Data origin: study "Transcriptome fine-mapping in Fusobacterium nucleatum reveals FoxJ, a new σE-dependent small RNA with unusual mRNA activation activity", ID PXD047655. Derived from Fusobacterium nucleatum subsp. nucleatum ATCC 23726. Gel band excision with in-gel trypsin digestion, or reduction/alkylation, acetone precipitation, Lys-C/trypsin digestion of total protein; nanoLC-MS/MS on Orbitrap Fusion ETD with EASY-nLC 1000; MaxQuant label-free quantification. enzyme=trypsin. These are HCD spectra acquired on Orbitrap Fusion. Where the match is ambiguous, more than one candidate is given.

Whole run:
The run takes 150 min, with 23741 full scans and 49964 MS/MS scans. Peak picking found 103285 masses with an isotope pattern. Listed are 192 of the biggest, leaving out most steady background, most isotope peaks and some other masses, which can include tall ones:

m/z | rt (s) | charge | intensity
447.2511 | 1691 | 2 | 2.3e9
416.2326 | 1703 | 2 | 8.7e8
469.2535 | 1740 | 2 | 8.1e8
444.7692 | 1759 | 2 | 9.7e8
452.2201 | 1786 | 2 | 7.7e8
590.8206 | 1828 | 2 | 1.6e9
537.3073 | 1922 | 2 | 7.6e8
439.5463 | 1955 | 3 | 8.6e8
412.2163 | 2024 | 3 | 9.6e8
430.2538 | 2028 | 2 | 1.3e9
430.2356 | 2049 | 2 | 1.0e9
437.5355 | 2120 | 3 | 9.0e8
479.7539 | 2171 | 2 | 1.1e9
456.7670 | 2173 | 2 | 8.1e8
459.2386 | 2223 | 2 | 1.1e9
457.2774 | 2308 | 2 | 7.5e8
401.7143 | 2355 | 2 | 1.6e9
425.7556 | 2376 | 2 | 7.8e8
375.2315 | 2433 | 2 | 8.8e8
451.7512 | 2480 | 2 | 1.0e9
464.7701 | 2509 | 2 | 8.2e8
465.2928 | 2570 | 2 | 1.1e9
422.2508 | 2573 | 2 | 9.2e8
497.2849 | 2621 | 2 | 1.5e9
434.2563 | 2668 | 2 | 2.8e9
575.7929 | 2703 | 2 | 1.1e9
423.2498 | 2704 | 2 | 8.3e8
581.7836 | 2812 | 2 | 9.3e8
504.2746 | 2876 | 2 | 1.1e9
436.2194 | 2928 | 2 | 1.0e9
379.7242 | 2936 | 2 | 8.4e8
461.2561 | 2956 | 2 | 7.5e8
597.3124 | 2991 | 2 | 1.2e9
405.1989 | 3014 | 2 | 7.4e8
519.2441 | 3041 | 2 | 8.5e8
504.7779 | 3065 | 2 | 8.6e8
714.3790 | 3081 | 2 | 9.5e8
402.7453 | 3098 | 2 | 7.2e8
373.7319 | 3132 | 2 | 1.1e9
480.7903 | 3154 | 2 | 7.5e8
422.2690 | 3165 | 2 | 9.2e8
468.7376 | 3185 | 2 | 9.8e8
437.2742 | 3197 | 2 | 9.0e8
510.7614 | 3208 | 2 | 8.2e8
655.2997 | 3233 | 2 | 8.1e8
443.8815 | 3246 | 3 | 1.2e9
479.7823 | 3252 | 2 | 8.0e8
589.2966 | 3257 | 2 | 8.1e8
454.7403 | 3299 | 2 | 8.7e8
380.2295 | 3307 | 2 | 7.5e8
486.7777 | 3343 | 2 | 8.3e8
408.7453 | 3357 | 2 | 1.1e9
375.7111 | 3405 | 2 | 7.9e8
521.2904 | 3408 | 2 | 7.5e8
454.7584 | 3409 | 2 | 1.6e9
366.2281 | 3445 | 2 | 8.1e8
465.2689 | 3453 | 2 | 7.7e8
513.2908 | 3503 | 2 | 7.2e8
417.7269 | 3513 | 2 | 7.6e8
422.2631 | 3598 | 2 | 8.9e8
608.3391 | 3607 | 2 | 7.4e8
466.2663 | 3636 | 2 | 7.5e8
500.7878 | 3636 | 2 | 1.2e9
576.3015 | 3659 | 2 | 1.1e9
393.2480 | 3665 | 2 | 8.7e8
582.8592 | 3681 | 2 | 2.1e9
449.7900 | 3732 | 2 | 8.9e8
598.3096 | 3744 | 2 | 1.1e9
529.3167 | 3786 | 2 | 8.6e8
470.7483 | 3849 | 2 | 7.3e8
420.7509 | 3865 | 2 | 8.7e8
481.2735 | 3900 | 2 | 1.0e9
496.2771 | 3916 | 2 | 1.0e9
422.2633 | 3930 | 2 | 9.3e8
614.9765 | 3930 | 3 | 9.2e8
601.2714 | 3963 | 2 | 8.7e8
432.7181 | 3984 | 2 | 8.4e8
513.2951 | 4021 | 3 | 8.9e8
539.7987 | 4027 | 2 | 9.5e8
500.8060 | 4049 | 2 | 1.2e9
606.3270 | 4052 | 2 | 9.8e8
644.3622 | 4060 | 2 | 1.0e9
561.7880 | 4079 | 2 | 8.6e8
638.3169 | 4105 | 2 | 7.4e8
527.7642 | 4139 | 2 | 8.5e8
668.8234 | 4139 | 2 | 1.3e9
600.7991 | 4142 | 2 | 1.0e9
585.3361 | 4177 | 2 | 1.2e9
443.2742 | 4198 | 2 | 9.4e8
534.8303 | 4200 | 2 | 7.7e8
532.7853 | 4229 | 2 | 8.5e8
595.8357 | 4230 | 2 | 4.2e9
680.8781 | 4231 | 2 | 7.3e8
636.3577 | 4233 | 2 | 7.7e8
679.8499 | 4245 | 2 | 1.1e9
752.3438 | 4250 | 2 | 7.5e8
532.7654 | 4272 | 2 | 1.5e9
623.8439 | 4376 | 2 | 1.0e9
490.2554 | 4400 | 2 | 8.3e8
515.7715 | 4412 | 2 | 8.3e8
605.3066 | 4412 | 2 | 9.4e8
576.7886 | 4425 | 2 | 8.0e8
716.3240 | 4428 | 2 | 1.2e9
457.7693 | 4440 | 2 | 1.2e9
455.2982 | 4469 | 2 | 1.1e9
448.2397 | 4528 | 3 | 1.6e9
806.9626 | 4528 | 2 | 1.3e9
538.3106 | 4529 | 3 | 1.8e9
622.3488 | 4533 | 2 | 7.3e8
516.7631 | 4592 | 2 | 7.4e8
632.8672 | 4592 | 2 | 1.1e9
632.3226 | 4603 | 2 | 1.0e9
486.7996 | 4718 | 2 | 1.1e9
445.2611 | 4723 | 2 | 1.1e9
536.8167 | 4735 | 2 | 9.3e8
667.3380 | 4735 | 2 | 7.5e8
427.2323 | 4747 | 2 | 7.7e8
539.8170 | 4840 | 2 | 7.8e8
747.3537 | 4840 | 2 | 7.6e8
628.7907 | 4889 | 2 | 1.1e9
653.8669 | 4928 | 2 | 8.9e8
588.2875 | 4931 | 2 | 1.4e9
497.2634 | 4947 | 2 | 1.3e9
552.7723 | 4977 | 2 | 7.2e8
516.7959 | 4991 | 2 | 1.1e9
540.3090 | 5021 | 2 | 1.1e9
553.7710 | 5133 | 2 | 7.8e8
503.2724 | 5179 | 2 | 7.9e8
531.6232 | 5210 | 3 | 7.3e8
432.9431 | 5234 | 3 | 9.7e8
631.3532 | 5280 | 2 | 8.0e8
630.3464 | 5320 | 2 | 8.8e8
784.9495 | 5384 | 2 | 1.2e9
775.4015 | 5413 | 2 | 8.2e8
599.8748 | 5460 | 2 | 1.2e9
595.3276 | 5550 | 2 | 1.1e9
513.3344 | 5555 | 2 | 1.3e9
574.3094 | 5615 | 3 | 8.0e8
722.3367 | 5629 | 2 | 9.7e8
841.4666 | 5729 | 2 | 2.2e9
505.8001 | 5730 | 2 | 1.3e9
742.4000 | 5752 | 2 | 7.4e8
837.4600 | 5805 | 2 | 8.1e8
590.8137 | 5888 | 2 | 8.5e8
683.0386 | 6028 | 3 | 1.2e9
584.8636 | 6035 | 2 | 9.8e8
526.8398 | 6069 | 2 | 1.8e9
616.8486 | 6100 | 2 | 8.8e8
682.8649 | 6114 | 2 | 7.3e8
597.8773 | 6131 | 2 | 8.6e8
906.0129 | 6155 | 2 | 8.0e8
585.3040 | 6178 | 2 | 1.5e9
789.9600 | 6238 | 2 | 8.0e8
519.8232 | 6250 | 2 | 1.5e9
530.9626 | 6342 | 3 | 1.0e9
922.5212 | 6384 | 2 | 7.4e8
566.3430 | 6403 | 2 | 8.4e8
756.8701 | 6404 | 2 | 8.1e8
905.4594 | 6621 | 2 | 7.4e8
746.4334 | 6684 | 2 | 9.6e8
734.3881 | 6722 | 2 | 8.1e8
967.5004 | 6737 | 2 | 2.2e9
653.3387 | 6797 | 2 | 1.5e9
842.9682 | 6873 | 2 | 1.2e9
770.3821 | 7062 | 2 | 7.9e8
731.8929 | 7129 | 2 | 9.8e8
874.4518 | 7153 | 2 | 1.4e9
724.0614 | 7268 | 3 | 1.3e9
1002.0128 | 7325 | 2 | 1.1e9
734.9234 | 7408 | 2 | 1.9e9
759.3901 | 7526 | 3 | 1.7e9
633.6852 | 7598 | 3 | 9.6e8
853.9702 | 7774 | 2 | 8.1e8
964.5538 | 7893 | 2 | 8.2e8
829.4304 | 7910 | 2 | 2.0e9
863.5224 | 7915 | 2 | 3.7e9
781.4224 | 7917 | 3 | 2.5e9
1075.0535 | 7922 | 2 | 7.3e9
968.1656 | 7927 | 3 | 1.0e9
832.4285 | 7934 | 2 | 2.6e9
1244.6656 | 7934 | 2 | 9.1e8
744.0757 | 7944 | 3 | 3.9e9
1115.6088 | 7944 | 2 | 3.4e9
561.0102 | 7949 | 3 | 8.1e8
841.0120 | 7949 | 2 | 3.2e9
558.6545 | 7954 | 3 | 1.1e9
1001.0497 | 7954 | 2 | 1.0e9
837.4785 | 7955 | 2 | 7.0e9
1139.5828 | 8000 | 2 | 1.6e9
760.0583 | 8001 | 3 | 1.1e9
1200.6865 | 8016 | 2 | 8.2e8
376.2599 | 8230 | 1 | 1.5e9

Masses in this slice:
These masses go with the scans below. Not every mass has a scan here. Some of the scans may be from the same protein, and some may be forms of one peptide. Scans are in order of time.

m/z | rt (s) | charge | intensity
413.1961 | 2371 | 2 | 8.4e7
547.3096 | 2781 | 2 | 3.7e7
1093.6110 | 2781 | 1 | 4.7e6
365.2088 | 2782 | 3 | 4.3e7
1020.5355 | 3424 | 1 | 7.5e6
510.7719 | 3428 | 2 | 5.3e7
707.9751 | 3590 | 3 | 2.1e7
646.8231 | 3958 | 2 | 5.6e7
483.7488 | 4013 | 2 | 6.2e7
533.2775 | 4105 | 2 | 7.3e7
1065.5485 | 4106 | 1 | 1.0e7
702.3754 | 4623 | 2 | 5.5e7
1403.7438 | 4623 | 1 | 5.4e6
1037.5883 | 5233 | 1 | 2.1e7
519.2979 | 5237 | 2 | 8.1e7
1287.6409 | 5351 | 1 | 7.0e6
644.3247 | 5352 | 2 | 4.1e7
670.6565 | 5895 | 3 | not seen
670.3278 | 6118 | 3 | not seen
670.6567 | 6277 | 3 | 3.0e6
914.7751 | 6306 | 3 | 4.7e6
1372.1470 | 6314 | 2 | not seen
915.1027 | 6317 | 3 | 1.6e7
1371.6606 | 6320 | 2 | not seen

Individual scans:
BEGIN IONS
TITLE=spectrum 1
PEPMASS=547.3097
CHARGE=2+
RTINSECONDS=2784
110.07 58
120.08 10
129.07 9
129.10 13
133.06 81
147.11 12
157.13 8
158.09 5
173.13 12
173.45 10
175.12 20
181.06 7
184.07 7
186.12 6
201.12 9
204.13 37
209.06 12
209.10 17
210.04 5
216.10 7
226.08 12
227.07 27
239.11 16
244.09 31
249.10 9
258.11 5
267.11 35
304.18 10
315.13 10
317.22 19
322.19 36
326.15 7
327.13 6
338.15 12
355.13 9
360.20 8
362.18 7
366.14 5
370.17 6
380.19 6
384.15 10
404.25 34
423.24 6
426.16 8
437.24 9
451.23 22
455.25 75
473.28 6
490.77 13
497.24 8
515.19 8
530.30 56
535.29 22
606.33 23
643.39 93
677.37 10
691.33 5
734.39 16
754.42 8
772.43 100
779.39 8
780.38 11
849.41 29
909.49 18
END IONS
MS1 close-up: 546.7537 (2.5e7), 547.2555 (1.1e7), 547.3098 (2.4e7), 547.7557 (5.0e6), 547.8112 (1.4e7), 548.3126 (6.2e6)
Marked peaks:
- 175.12: y1 +R
- 360.20: y3 +GQ
- 473.28: y4 +L
- 530.30: y5 +G
- 643.39: y6 +I
- 772.43: y7 +E
- 909.49: y8 +H
- 455.25: y8^2
- 490.77: y9^2 +A
- 322.19: b3 +LAH
- 451.23: b4 +E
- 158.09: y1-17
- 754.42: y7-18
- 304.18: b3-18
- 157.13: a2
- 423.24: a4
- 209.10: int. AH
- 239.11: int. HE-28
- 249.10: int. HE-18
- 267.11: int. HE
- 338.15: int. AHE
- 362.18: int. HEI-18
- 380.19: int. HEI
- 110.07: immonium H
Proposed sequence: LAHEIGLGQR [0.99]
From: Pyruvate synthase (nifJ, D5RDA3)

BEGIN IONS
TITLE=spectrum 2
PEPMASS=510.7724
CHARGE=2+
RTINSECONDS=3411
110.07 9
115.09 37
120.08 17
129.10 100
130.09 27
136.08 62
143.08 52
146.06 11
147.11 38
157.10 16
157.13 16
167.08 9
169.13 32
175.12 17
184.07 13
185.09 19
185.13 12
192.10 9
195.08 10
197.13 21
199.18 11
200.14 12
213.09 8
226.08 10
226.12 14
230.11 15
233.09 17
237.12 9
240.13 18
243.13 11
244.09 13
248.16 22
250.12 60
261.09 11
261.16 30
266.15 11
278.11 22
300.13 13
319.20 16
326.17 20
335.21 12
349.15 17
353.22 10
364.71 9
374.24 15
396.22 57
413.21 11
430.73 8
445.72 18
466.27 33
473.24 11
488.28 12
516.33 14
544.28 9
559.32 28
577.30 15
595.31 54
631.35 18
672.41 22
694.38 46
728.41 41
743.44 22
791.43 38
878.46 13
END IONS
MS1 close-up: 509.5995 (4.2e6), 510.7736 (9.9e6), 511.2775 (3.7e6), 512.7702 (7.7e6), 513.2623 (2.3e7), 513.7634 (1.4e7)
Marked peaks:
- 147.11: y1 +K
- 248.16: y2 +T
- 319.20: y3 +A
- 466.27: y4 +F
- 595.31: y5 +E
- 694.38: y6 +V
- 791.43: y7 +P
- 396.22: y7^2
- 878.46: y8 +S
- 143.08: b2 +AA
- 230.11: b3 +S
- 129.10: y1-18
- 130.09: y1-17
- 577.30: y5-18
- 430.73: y8-18^2
- 115.09: a2
- 326.17: int. PVE
- 473.24: int. PVEF
- 544.28: int. PVEFA
- 120.08: immonium F
Proposed sequence: AASPVEFATK [0.99]
From: Pyruvate synthase (nifJ, D5RDA3)

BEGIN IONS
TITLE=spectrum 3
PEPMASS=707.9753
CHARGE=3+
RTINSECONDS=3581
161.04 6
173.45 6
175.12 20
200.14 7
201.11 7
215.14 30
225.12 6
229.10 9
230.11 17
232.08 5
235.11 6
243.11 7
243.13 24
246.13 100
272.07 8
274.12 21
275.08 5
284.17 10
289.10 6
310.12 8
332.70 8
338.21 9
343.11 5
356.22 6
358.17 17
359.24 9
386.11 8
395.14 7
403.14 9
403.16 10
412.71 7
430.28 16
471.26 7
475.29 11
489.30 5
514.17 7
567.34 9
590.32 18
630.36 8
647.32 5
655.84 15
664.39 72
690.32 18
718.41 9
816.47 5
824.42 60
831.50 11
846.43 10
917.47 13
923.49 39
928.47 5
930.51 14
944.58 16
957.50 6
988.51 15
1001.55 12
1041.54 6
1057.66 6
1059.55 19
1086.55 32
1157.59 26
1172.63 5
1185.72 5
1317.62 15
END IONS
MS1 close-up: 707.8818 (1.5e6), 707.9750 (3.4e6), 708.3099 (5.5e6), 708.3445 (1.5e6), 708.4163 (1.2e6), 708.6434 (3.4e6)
Marked peaks:
- 175.12: y1 +R
- 359.24: y3 +AI
- 430.28: y4 +A
- 567.34: y5 +H
- 284.17: y5^2
- 664.39: y6 +P
- 332.70: y6^2
- 824.42: y7 +C[Carbamidomethyl]
- 412.71: y7^2
- 923.49: y8 +V
- 1086.55: y9 +Y
- 1157.59: y10 +A
- 1317.62: y11 +C[Carbamidomethyl]
- 274.12: b2 +C[Carbamidomethyl]I
- 403.16: b3 +E
- 246.13: a2
- 215.14: int. IE-28
- 225.12: int. IE-18
- 232.08: int. C[Carbamidomethyl]A
- 235.11: int. AY
- 243.11: int. NQ
- 243.13: int. IE
- 275.08: int. C[Carbamidomethyl]N
- 289.10: int. QC[Carbamidomethyl]
- 395.14: int. C[Carbamidomethyl]AY
- 403.14: int. C[Carbamidomethyl]NQ
Proposed sequence: C[Carbamidomethyl]IEC[Carbamidomethyl]NQC[Carbamidomethyl]AYVC[Carbamidomethyl]PHAAIR [0.99]
From: Pyruvate synthase (nifJ, D5RDA3)

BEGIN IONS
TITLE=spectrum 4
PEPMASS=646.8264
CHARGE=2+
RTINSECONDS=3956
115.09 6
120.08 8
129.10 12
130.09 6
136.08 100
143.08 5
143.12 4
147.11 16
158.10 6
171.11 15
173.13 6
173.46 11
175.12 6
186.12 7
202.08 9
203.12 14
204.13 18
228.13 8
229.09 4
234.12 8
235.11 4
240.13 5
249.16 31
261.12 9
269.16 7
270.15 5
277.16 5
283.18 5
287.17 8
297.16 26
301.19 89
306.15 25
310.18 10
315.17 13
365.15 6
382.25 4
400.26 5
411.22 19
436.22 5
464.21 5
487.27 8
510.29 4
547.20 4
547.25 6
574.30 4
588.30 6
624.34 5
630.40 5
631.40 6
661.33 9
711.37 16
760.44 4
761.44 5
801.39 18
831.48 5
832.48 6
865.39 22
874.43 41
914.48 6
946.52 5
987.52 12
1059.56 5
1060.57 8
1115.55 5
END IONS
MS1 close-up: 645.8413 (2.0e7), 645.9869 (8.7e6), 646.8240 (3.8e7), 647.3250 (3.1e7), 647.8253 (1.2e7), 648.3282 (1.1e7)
Marked peaks:
- 147.11: y1 +K
- 310.18: y2 +Y
- 411.22: y3 +T
- 510.29: y4 +V
- 624.34: y5 +N
- 711.37: y6 +S
- 874.43: y7 +Y
- 987.52: y8 +I
- 143.08: b2 +AA
- 306.15: b3 +Y
- 129.10: y1-18
- 130.09: y1-17
- 115.09: a2
- 365.15: int. YSN
- 464.21: int. YSNV
- 136.08: immonium Y
Proposed sequence: AAYIYSNVTYK [0.90]
From: Pyruvate synthase (nifJ, D5RDA3)
Probably mixed in: LGGSIGM[Oxidation]SSWPGK (2+, m/z 646.82): b2 171.11, y2 204.13, b3 228.13, y3 301.19, b4 315.17, y4 487.27, y5 574.30, y6 661.33, y8 865.39

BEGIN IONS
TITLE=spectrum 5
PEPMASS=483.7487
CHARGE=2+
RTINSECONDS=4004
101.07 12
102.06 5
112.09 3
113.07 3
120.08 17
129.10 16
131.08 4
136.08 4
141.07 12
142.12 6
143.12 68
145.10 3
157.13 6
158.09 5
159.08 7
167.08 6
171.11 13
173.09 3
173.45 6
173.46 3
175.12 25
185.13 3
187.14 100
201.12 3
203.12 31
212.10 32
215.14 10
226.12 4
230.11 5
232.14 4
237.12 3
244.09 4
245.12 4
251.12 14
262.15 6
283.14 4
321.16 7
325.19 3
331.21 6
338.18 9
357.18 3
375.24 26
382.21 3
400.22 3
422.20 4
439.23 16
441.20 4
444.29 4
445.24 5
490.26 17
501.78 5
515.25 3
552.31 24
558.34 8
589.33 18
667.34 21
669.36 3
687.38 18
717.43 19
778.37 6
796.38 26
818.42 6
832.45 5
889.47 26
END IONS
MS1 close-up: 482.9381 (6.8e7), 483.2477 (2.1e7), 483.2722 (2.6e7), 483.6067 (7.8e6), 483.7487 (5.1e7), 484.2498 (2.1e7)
Marked peaks:
- 175.12: y1 +R
- 338.18: y2 +Y
- 439.23: y3 +T
- 552.31: y4 +L
- 667.34: y5 +D
- 796.38: y6 +E
- 171.11: b2 +GL
- 158.09: y1-17
- 321.16: y2-17
- 422.20: y3-17
- 778.37: y6-18
- 143.12: a2
- 102.06: immonium E
- 112.09: immonium R-17
- 136.08: immonium Y
Proposed sequence: GLEDLTYR [0.99]
From: Pyruvate synthase (nifJ, D5RDA3)
Probably mixed in: TLGTALGDKVDISR (3+, m/z 482.60): b2 215.14, y2 262.15, y3 375.24, y4 490.26, y5 589.33, y6 717.43, y7 832.45, y8 889.47

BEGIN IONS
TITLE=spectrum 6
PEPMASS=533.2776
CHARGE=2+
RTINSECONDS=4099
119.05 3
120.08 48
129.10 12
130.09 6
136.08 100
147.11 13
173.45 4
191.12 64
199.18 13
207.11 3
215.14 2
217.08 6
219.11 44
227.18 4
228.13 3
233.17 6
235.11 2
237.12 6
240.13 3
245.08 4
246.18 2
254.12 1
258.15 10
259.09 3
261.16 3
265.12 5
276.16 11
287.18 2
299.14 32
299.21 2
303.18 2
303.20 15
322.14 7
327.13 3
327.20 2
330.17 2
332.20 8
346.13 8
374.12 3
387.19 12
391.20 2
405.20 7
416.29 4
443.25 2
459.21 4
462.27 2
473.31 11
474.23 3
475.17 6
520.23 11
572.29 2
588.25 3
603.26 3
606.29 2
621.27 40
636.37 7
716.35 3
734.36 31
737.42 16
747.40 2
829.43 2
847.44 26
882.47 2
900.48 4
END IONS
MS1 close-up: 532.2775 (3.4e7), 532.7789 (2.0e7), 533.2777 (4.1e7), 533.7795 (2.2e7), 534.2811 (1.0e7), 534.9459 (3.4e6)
Marked peaks:
- 147.11: y1 +K
- 276.16: y2 +E
- 405.20: y3 +E
- 520.23: y4 +D
- 621.27: y5 +T
- 734.36: y6 +I
- 847.44: y7 +L
- 219.11: b2 +AF
- 332.20: b3 +L
- 129.10: y1-18
- 130.09: y1-17
- 258.15: y2-18
- 387.19: y3-18
- 603.26: y5-18
- 716.35: y6-18
- 829.43: y7-18
- 191.12: a2
- 199.18: int. LI-28
- 215.14: int. IT
- 217.08: int. TD
- 227.18: int. LI
- 233.17: int. FL-28
- 245.08: int. DE
- 259.09: int. EE
- 261.16: int. FL
- 330.17: int. ITD
- 346.13: int. TDE
- 374.12: int. DEE
- 443.25: int. LITD
- 459.21: int. ITDE
- 475.17: int. TDEE
- 120.08: immonium F
Proposed sequence: AFLITDEEK [0.99]
From: Pyruvate synthase (nifJ, D5RDA3)
Probably mixed in: YYTYGIGVK (2+, m/z 532.28): y2 246.18, y3 303.20, b2 327.13, y4 416.29, y5 473.31, y6 636.37, y7 737.42, y8 900.48

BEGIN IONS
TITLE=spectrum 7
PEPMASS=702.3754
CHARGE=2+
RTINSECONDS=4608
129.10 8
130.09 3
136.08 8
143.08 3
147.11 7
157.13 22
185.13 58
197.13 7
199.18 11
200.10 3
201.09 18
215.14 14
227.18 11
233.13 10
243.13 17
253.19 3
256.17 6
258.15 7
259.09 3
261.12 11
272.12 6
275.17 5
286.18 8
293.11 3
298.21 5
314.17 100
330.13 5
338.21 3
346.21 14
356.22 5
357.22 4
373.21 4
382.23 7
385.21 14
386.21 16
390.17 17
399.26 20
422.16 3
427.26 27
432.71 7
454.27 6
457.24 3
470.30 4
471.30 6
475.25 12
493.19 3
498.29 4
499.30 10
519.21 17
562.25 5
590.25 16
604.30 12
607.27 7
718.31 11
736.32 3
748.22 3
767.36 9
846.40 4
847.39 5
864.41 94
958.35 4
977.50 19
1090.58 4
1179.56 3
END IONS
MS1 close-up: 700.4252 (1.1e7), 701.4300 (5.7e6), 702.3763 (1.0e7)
Marked peaks:
- 147.11: y1 +K
- 275.17: y2 +Q
- 346.21: y3 +A
- 475.25: y4 +E
- 604.30: y5 +E
- 767.36: y6 +Y
- 864.41: y7 +P
- 432.71: y7^2
- 977.50: y8 +I
- 1090.58: y9 +I
- 185.13: b2 +LA
- 314.17: b3 +E
- 427.26: b4 +I
- 129.10: y1-18
- 130.09: y1-17
- 258.15: y2-17
- 457.24: y4-18
- 846.40: y7-18
- 847.39: y7-17
- 157.13: a2
- 286.18: a3
- 399.26: a4
- 199.18: int. II-28
- 200.10: int. AQ
- 201.09: int. AE
- 215.14: int. EI-28
- 227.18: int. II
- 233.13: int. PY-28
- 243.13: int. EI
- 259.09: int. EE
- 261.12: int. PY
- 293.11: int. YE
- 330.13: int. EEA
- 338.21: int. EII-18
- 356.22: int. EII
- 390.17: int. PYE
- 422.16: int. YEE
- 493.19: int. YEEA
- 519.21: int. PYEE
- 590.25: int. PYEEA
- 718.31: int. PYEEAQ
- 136.08: immonium Y
Proposed sequence: LAEIIPYEEAQK [0.99]
From: Pyruvate synthase (nifJ, D5RDA3)

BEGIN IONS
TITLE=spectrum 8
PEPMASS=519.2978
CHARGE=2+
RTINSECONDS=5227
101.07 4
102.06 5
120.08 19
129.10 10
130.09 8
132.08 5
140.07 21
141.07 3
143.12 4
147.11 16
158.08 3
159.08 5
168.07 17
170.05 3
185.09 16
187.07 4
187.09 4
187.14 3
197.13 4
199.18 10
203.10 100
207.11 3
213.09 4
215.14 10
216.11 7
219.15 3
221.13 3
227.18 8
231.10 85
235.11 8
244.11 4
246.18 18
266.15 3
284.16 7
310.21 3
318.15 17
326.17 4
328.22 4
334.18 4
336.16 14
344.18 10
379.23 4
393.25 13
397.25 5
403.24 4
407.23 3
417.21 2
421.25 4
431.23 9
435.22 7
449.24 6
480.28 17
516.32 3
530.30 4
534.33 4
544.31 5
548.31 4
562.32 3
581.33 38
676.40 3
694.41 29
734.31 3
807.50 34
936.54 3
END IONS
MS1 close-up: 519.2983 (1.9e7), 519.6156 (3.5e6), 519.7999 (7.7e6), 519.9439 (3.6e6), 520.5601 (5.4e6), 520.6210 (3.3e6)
Marked peaks:
- 147.11: y1 +K
- 246.18: y2 +V
- 393.25: y3 +F
- 480.28: y4 +S
- 581.33: y5 +T
- 694.41: y6 +L
- 807.50: y7 +L
- 936.54: y8 +E
- 231.10: b2 +TE
- 344.18: b3 +L
- 129.10: y1-18
- 130.09: y1-17
- 676.40: y6-18
- 213.09: b2-18
- 326.17: b3-18
- 203.10: a2
- 187.14: int. LT-28
- 197.13: int. LT-18
- 199.18: int. LL-28
- 207.11: int. SF-28
- 215.14: int. LT
- 227.18: int. LL
- 235.11: int. SF
- 310.21: int. LLT-18
- 318.15: int. TSF-18
- 328.22: int. LLT
- 334.18: int. SFV
- 336.16: int. TSF
- 435.22: int. TSFV
- 449.24: int. LTSF
- 102.06: immonium E
- 120.08: immonium F
Proposed sequence: TELLTSFVK [0.99]
From: Pyruvate synthase (nifJ, D5RDA3)

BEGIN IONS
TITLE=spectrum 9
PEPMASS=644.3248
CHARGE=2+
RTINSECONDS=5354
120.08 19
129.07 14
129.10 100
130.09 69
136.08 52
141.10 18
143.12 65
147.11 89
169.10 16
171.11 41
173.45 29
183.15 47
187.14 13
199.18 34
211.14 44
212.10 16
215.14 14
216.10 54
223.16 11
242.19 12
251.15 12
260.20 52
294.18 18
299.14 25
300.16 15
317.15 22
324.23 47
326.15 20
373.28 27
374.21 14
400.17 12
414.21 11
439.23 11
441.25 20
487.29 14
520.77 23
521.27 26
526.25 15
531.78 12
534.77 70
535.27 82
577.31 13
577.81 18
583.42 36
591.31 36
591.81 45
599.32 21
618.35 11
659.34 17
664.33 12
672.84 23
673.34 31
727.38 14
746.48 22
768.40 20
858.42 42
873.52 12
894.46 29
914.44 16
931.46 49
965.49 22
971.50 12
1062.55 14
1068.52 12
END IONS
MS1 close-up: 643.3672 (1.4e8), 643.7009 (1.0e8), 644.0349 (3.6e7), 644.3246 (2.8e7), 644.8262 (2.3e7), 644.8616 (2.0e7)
Marked peaks:
- 147.11: y1 +K
- 294.18: y2 +F
- 441.25: y3 +F
- 599.32: y5 +SA
- 727.38: y6 +Q
- 858.42: y7 +M
- 971.50: y8 +I
- 216.10: b2 +TN
- 317.15: b3 +T
- 129.10: y1-18
- 130.09: y1-17
- 299.14: b3-18
- 120.08: immonium F
Proposed sequence: TNTIMQSAFFK [0.99]
From: Pyruvate synthase (nifJ, D5RDA3)
Probably mixed in: KPNNLNSYHLYPILLK (3+, m/z 643.03): y2 260.20, y3 373.28, y5 583.42, y6 746.48, b7 768.40, b8 931.46, b9 1068.52

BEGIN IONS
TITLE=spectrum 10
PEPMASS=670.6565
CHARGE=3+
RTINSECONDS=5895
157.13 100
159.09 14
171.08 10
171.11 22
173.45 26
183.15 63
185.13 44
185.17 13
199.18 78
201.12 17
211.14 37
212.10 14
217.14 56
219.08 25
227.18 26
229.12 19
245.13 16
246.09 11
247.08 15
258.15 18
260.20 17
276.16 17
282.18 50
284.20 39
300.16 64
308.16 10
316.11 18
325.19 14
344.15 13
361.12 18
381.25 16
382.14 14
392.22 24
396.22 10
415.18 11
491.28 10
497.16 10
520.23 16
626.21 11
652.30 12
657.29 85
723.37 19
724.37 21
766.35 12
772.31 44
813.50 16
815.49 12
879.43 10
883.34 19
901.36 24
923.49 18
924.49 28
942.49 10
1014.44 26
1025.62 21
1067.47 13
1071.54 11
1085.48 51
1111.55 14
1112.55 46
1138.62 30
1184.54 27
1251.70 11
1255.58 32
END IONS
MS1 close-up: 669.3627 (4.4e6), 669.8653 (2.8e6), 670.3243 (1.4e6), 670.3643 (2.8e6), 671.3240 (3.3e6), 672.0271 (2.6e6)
Marked peaks:
- 276.16: y2 +EK
- 520.23: y4 +ED
- 657.29: y5 +H
- 772.31: y6 +N[Deamidated]
- 901.36: y7 +E
- 1014.44: y8 +L
- 1085.48: y9 +A
- 1184.54: y10 +V
- 1255.58: y11 +A
- 185.13: b2 +AL
- 300.16: b3 +D
- 258.15: y2-18
- 883.34: y7-18
- 1067.47: y9-18
- 157.13: a2
- 282.18: int. PIA
- 284.20: int. IAV
- 325.19: int. NPI
- 361.12: int. DMN
- 381.25: int. PIAV
- 382.14: int. EN[Deamidated]H
- 396.22: int. NPIA
- 497.16: int. N[Deamidated]HED
Proposed sequence: ALDMNPIAVALEN[Deamidated]HEDEK [0.99]
From: Pyruvate synthase (nifJ, D5RDA3)

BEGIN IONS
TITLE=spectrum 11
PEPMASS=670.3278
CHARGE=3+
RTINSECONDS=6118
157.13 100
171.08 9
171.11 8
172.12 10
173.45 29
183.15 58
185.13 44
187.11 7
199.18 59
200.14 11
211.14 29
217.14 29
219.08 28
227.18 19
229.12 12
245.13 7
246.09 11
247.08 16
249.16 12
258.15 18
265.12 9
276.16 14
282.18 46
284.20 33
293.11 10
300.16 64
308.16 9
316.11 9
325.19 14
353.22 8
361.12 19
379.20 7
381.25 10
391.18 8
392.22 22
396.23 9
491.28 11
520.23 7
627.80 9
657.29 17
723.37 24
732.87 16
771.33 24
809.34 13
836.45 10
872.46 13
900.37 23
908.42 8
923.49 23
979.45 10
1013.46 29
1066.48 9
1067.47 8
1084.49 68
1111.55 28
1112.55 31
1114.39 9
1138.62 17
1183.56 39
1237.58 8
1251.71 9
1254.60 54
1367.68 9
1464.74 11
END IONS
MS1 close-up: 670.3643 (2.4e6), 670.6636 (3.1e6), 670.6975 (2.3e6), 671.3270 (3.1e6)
Relative to scan 10, the neutral mass is about 0.99 Da lighter. Shared peaks include that scan's b2, b3, y2, y4 and y5. Shifted by that mass: scan 10's y6 to 771.33, y7 to 900.37, y8 to 1013.46, y9 to 1084.49, y10 to 1183.56.
Marked peaks:
- 276.16: y2 +EK
- 391.18: y3 +D
- 520.23: y4 +E
- 657.29: y5 +H
- 771.33: y6 +N
- 900.37: y7 +E
- 1013.46: y8 +L
- 1084.49: y9 +A
- 1183.56: y10 +V
- 1254.60: y11 +A
- 627.80: y11^2
- 1367.68: y12 +I
- 1464.74: y13 +P
- 732.87: y13^2
- 185.13: b2 +AL
- 300.16: b3 +D
- 258.15: y2-18
- 1066.48: y9-18
- 1067.47: y9-17
- 1237.58: y11-17
- 157.13: a2
- 171.11: int. AV
- 183.15: int. PI-28
- 211.14: int. PI
- 219.08: int. DM-28
- 229.12: int. LD
- 246.09: int. MN
- 247.08: int. DM
- 282.18: int. PIA
- 325.19: int. NPI
- 361.12: int. DMN
- 381.25: int. PIAV
- 396.23: int. NPIA
Proposed sequence: ALDMNPIAVALENHEDEK [0.99]
From: Pyruvate synthase (nifJ, D5RDA3)
Probably mixed in: LLGMSITMVSSAK (2+, m/z 669.36): b2 227.18, b3 284.20, y4 392.22, y5 491.28, y7 723.37, y8 836.45, y9 923.49, y11 1111.55

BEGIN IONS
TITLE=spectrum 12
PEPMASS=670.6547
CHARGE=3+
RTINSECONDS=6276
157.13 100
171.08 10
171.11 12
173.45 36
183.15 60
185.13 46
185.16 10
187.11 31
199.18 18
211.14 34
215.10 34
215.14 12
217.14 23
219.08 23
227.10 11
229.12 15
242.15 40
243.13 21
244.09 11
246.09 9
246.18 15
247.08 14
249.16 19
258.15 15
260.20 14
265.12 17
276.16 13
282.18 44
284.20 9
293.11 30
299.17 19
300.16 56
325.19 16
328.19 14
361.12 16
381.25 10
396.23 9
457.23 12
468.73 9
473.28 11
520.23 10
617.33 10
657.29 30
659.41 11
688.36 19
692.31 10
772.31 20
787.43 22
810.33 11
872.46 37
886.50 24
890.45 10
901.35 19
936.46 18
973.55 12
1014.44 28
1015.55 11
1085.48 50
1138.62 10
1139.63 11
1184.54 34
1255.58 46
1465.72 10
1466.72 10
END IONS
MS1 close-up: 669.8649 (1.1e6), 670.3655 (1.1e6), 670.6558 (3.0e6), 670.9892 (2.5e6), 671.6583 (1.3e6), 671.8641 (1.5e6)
Same precursor as scan 10, but 6 min later. Recurring here: that scan's y4, y5, y6, y7, y8, y9, y10 and y11.
Marked peaks:
- 276.16: y2 +EK
- 520.23: y4 +ED
- 657.29: y5 +H
- 772.31: y6 +N[Deamidated]
- 901.35: y7 +E
- 1014.44: y8 +L
- 1085.48: y9 +A
- 1184.54: y10 +V
- 1255.58: y11 +A
- 1465.72: y13 +PI
- 185.13: b2 +AL
- 300.16: b3 +D
- 258.15: y2-18
- 157.13: a2
- 242.15: int. AVA
- 282.18: int. PIA
- 284.20: int. IAV
- 325.19: int. NPI
- 361.12: int. DMN
- 381.25: int. PIAV
- 396.23: int. NPIA
- 1466.72: y13 iso1
Proposed sequence: ALDMNPIAVALEN[Deamidated]HEDEK [0.99]
From: Pyruvate synthase (nifJ, D5RDA3)

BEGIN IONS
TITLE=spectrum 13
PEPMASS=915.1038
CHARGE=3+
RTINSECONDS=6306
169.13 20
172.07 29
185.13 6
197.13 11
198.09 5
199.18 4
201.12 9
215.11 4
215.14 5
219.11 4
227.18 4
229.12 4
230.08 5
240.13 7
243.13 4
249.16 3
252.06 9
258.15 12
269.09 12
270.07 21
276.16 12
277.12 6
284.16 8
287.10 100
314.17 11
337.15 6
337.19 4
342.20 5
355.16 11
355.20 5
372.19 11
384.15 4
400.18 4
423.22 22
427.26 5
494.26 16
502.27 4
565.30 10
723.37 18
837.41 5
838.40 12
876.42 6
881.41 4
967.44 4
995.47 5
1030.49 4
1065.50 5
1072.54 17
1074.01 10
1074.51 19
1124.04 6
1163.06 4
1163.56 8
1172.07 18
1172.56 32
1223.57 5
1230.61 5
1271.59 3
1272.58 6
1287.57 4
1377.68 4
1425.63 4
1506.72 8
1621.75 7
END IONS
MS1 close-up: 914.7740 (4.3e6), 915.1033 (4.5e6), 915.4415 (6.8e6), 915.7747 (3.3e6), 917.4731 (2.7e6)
Marked peaks:
- 276.16: y2 +EK
- 423.22: y3 +F
- 494.26: y4 +A
- 565.30: y5 +A
- 723.37: y7 +GT
- 838.40: y8 +N[Deamidated]
- 967.44: y9 +E
- 1272.58: y12 +GTF
- 995.47: y18^2
- 1074.51: y20^2 +SA
- 1124.04: y21^2 +V
- 1172.56: y22^2 +P
- 172.07: b2 +GN
- 287.10: b3 +D
- 400.18: b4 +L
- 258.15: y2-18
- 1065.50: y20-18^2
- 1163.56: y22-18^2
- 269.09: b3-18
- 270.07: b3-17
- 372.19: a4
- 169.13: int. PV-28
- 197.13: int. PV
- 201.12: int. DL-28
- 219.11: int. AF
- 229.12: int. DL
- 230.08: int. ND
- 277.12: int. FE
- 284.16: int. PVS
- 355.20: int. PVSA
- 502.27: int. PVSAF
Proposed sequence: GNDLPVSAFLGREDGTFEN[Deamidated]GTAAFEK [0.90]
From: Pyruvate synthase (nifJ, D5RDA3)

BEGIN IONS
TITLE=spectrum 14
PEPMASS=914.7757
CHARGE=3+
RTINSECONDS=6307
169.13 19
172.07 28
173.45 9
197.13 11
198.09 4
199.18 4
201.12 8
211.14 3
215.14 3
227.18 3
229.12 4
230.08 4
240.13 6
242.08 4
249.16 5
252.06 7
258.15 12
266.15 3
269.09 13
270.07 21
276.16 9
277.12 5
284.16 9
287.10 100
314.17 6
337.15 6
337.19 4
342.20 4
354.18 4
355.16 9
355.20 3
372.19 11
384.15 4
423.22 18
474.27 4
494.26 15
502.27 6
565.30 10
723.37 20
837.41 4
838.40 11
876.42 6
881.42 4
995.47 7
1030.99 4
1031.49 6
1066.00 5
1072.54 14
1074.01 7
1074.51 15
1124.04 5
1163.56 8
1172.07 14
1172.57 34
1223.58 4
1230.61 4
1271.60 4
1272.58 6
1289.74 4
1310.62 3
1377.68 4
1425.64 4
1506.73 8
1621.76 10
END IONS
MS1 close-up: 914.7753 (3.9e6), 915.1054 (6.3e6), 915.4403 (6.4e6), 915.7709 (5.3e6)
Relative to scan 13, the neutral mass is about 0.98 Da lighter. Shared peaks include scan 13's b2, b3, y2, y3, y4, y5 and y7. Moved by the same mass, divided by the ion's charge: that scan's y8 to 837.41, y12 to 1271.60, y20^2 to 1074.01, y22^2 to 1172.07.
Marked peaks:
- 276.16: y2 +EK
- 423.22: y3 +F
- 494.26: y4 +A
- 565.30: y5 +A
- 723.37: y7 +GT
- 837.41: y8 +N
- 1271.60: y12
- 1074.01: y20^2
- 1172.07: y22^2 +PV
- 172.07: b2 +GN
- 287.10: b3 +D
- 258.15: y2-18
- 1163.56: y22-17^2
- 269.09: b3-18
- 270.07: b3-17
- 169.13: int. PV-28
- 197.13: int. PV
- 201.12: int. DL-28
- 211.14: int. LP
- 229.12: int. DL
- 230.08: int. ND
- 266.15: int. PVS-18
- 277.12: int. FE
- 284.16: int. PVS
- 355.20: int. PVSA
- 502.27: int. PVSAF
- 1074.51: y20^2 iso1
- 1172.57: y22^2 iso1
Proposed sequence: GNDLPVSAFLGREDGTFENGTAAFEK [0.90]
From: Pyruvate synthase (nifJ, D5RDA3)

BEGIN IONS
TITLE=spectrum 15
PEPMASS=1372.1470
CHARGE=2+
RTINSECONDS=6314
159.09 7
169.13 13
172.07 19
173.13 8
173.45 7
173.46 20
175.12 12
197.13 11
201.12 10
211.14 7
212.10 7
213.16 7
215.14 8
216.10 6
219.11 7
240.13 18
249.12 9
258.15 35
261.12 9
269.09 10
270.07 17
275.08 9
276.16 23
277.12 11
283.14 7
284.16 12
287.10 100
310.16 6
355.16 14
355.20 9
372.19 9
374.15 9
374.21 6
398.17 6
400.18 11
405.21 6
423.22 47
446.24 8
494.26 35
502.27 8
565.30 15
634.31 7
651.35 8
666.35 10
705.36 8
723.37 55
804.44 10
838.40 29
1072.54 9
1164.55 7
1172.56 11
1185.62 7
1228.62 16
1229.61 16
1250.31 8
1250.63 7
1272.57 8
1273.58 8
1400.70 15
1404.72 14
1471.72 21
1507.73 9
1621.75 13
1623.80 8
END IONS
The same neutral mass as scan 13, in a different charge state and at about the same time. Shared peaks include scan 13's y2, y3, y4, y5, y7, y8, y12 and y22^2.
Marked peaks:
- 276.16: y2 +EK
- 423.22: y3 +F
- 494.26: y4 +A
- 565.30: y5 +A
- 666.35: y6 +T
- 723.37: y7 +G
- 838.40: y8 +N[Deamidated]
- 1272.57: y12
- 1172.56: y22^2
- 172.07: b2 +GN
- 287.10: b3 +D
- 400.18: b4 +L
- 1471.72: b14
- 258.15: y2-18
- 405.21: y3-18
- 705.36: y7-18
- 269.09: b3-18
- 270.07: b3-17
- 372.19: a4
- 169.13: int. PV-28
- 197.13: int. PV
- 211.14: int. LP
- 219.11: int. AF
- 249.12: int. TF
- 277.12: int. FE
- 284.16: int. PVS
- 355.20: int. PVSA
- 502.27: int. PVSAF
- 1273.58: y12 iso1
Proposed sequence: GNDLPVSAFLGREDGTFEN[Deamidated]GTAAFEK [0.90]
From: Pyruvate synthase (nifJ, D5RDA3)

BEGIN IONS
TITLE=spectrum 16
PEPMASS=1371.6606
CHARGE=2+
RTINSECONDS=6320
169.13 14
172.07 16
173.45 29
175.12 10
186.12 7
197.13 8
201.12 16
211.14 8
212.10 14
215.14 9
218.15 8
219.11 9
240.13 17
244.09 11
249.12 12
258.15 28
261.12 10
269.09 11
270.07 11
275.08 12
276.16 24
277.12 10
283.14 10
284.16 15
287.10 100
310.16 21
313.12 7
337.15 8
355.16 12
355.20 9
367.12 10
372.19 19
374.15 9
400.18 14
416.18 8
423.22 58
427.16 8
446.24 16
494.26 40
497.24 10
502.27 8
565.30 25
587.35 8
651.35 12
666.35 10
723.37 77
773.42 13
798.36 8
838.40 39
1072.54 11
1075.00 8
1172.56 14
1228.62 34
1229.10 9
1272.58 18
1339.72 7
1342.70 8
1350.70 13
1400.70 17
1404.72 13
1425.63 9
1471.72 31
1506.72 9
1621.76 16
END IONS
Same neutral mass as scan 14, in a different charge state and at about the same time. The peaks in common include scan 14's b2, b3, y2, y3, y4, y5 and y7.
Marked peaks:
- 276.16: y2 +EK
- 423.22: y3 +F
- 494.26: y4 +A
- 565.30: y5 +A
- 666.35: y6 +T
- 723.37: y7 +G
- 1228.62: y23^2
- 172.07: b2 +GN
- 287.10: b3 +D
- 400.18: b4 +L
- 497.24: b5 +P
- 1471.72: b14
- 258.15: y2-18
- 269.09: b3-18
- 270.07: b3-17
- 372.19: a4
- 169.13: int. PV-28
- 197.13: int. PV
- 211.14: int. LP
- 219.11: int. AF
- 244.09: int. EN
- 249.12: int. TF
- 277.12: int. FE
- 284.16: int. PVS
- 355.20: int. PVSA
- 502.27: int. PVSAF
Proposed sequence: GNDLPVSAFLGREDGTFENGTAAFEK [0.90]
From: Pyruvate synthase (nifJ, D5RDA3)

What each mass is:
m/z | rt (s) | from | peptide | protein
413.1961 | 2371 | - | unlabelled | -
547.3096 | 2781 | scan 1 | LAHEIGLGQR | nifJ
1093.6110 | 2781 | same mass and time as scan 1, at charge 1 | LAHEIGLGQR | nifJ
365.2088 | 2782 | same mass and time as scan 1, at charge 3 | LAHEIGLGQR | nifJ
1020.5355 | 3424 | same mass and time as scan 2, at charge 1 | AASPVEFATK | nifJ
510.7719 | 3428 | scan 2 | AASPVEFATK | nifJ
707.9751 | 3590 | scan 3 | C[Carbamidomethyl]IEC[Carbamidomethyl]NQC[Carbamidomethyl]AYVC[Carbamidomethyl]PHAAIR | nifJ
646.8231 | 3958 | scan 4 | AAYIYSNVTYK | nifJ
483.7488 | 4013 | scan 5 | GLEDLTYR | nifJ
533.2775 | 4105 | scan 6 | AFLITDEEK | nifJ
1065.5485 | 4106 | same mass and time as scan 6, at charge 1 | AFLITDEEK | nifJ
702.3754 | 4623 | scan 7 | LAEIIPYEEAQK | nifJ
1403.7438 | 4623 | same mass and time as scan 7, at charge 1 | LAEIIPYEEAQK | nifJ
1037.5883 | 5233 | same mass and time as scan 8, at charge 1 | TELLTSFVK | nifJ
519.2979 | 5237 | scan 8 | TELLTSFVK | nifJ
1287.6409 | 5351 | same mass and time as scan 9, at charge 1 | TNTIMQSAFFK | nifJ
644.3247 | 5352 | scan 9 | TNTIMQSAFFK | nifJ
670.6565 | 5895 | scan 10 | ALDMNPIAVALEN[Deamidated]HEDEK | nifJ
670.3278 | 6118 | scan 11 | ALDMNPIAVALENHEDEK | nifJ
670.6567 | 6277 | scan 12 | ALDMNPIAVALEN[Deamidated]HEDEK | nifJ
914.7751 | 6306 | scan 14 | GNDLPVSAFLGREDGTFENGTAAFEK | nifJ
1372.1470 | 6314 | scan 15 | GNDLPVSAFLGREDGTFEN[Deamidated]GTAAFEK | nifJ
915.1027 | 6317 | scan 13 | GNDLPVSAFLGREDGTFEN[Deamidated]GTAAFEK | nifJ
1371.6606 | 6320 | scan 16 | GNDLPVSAFLGREDGTFENGTAAFEK | nifJ

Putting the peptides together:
- Scans 1, 2, 3, 4, 5, 6, 7, 8, 9, 10, 11, 12, 13, 14, 15 and 16: 11 peptides of Pyruvate synthase (nifJ, D5RDA3). These scans cover residues 549-581, 644-652, 663-688, 703-738, 744-751 and 773-801 of its 1190 residues.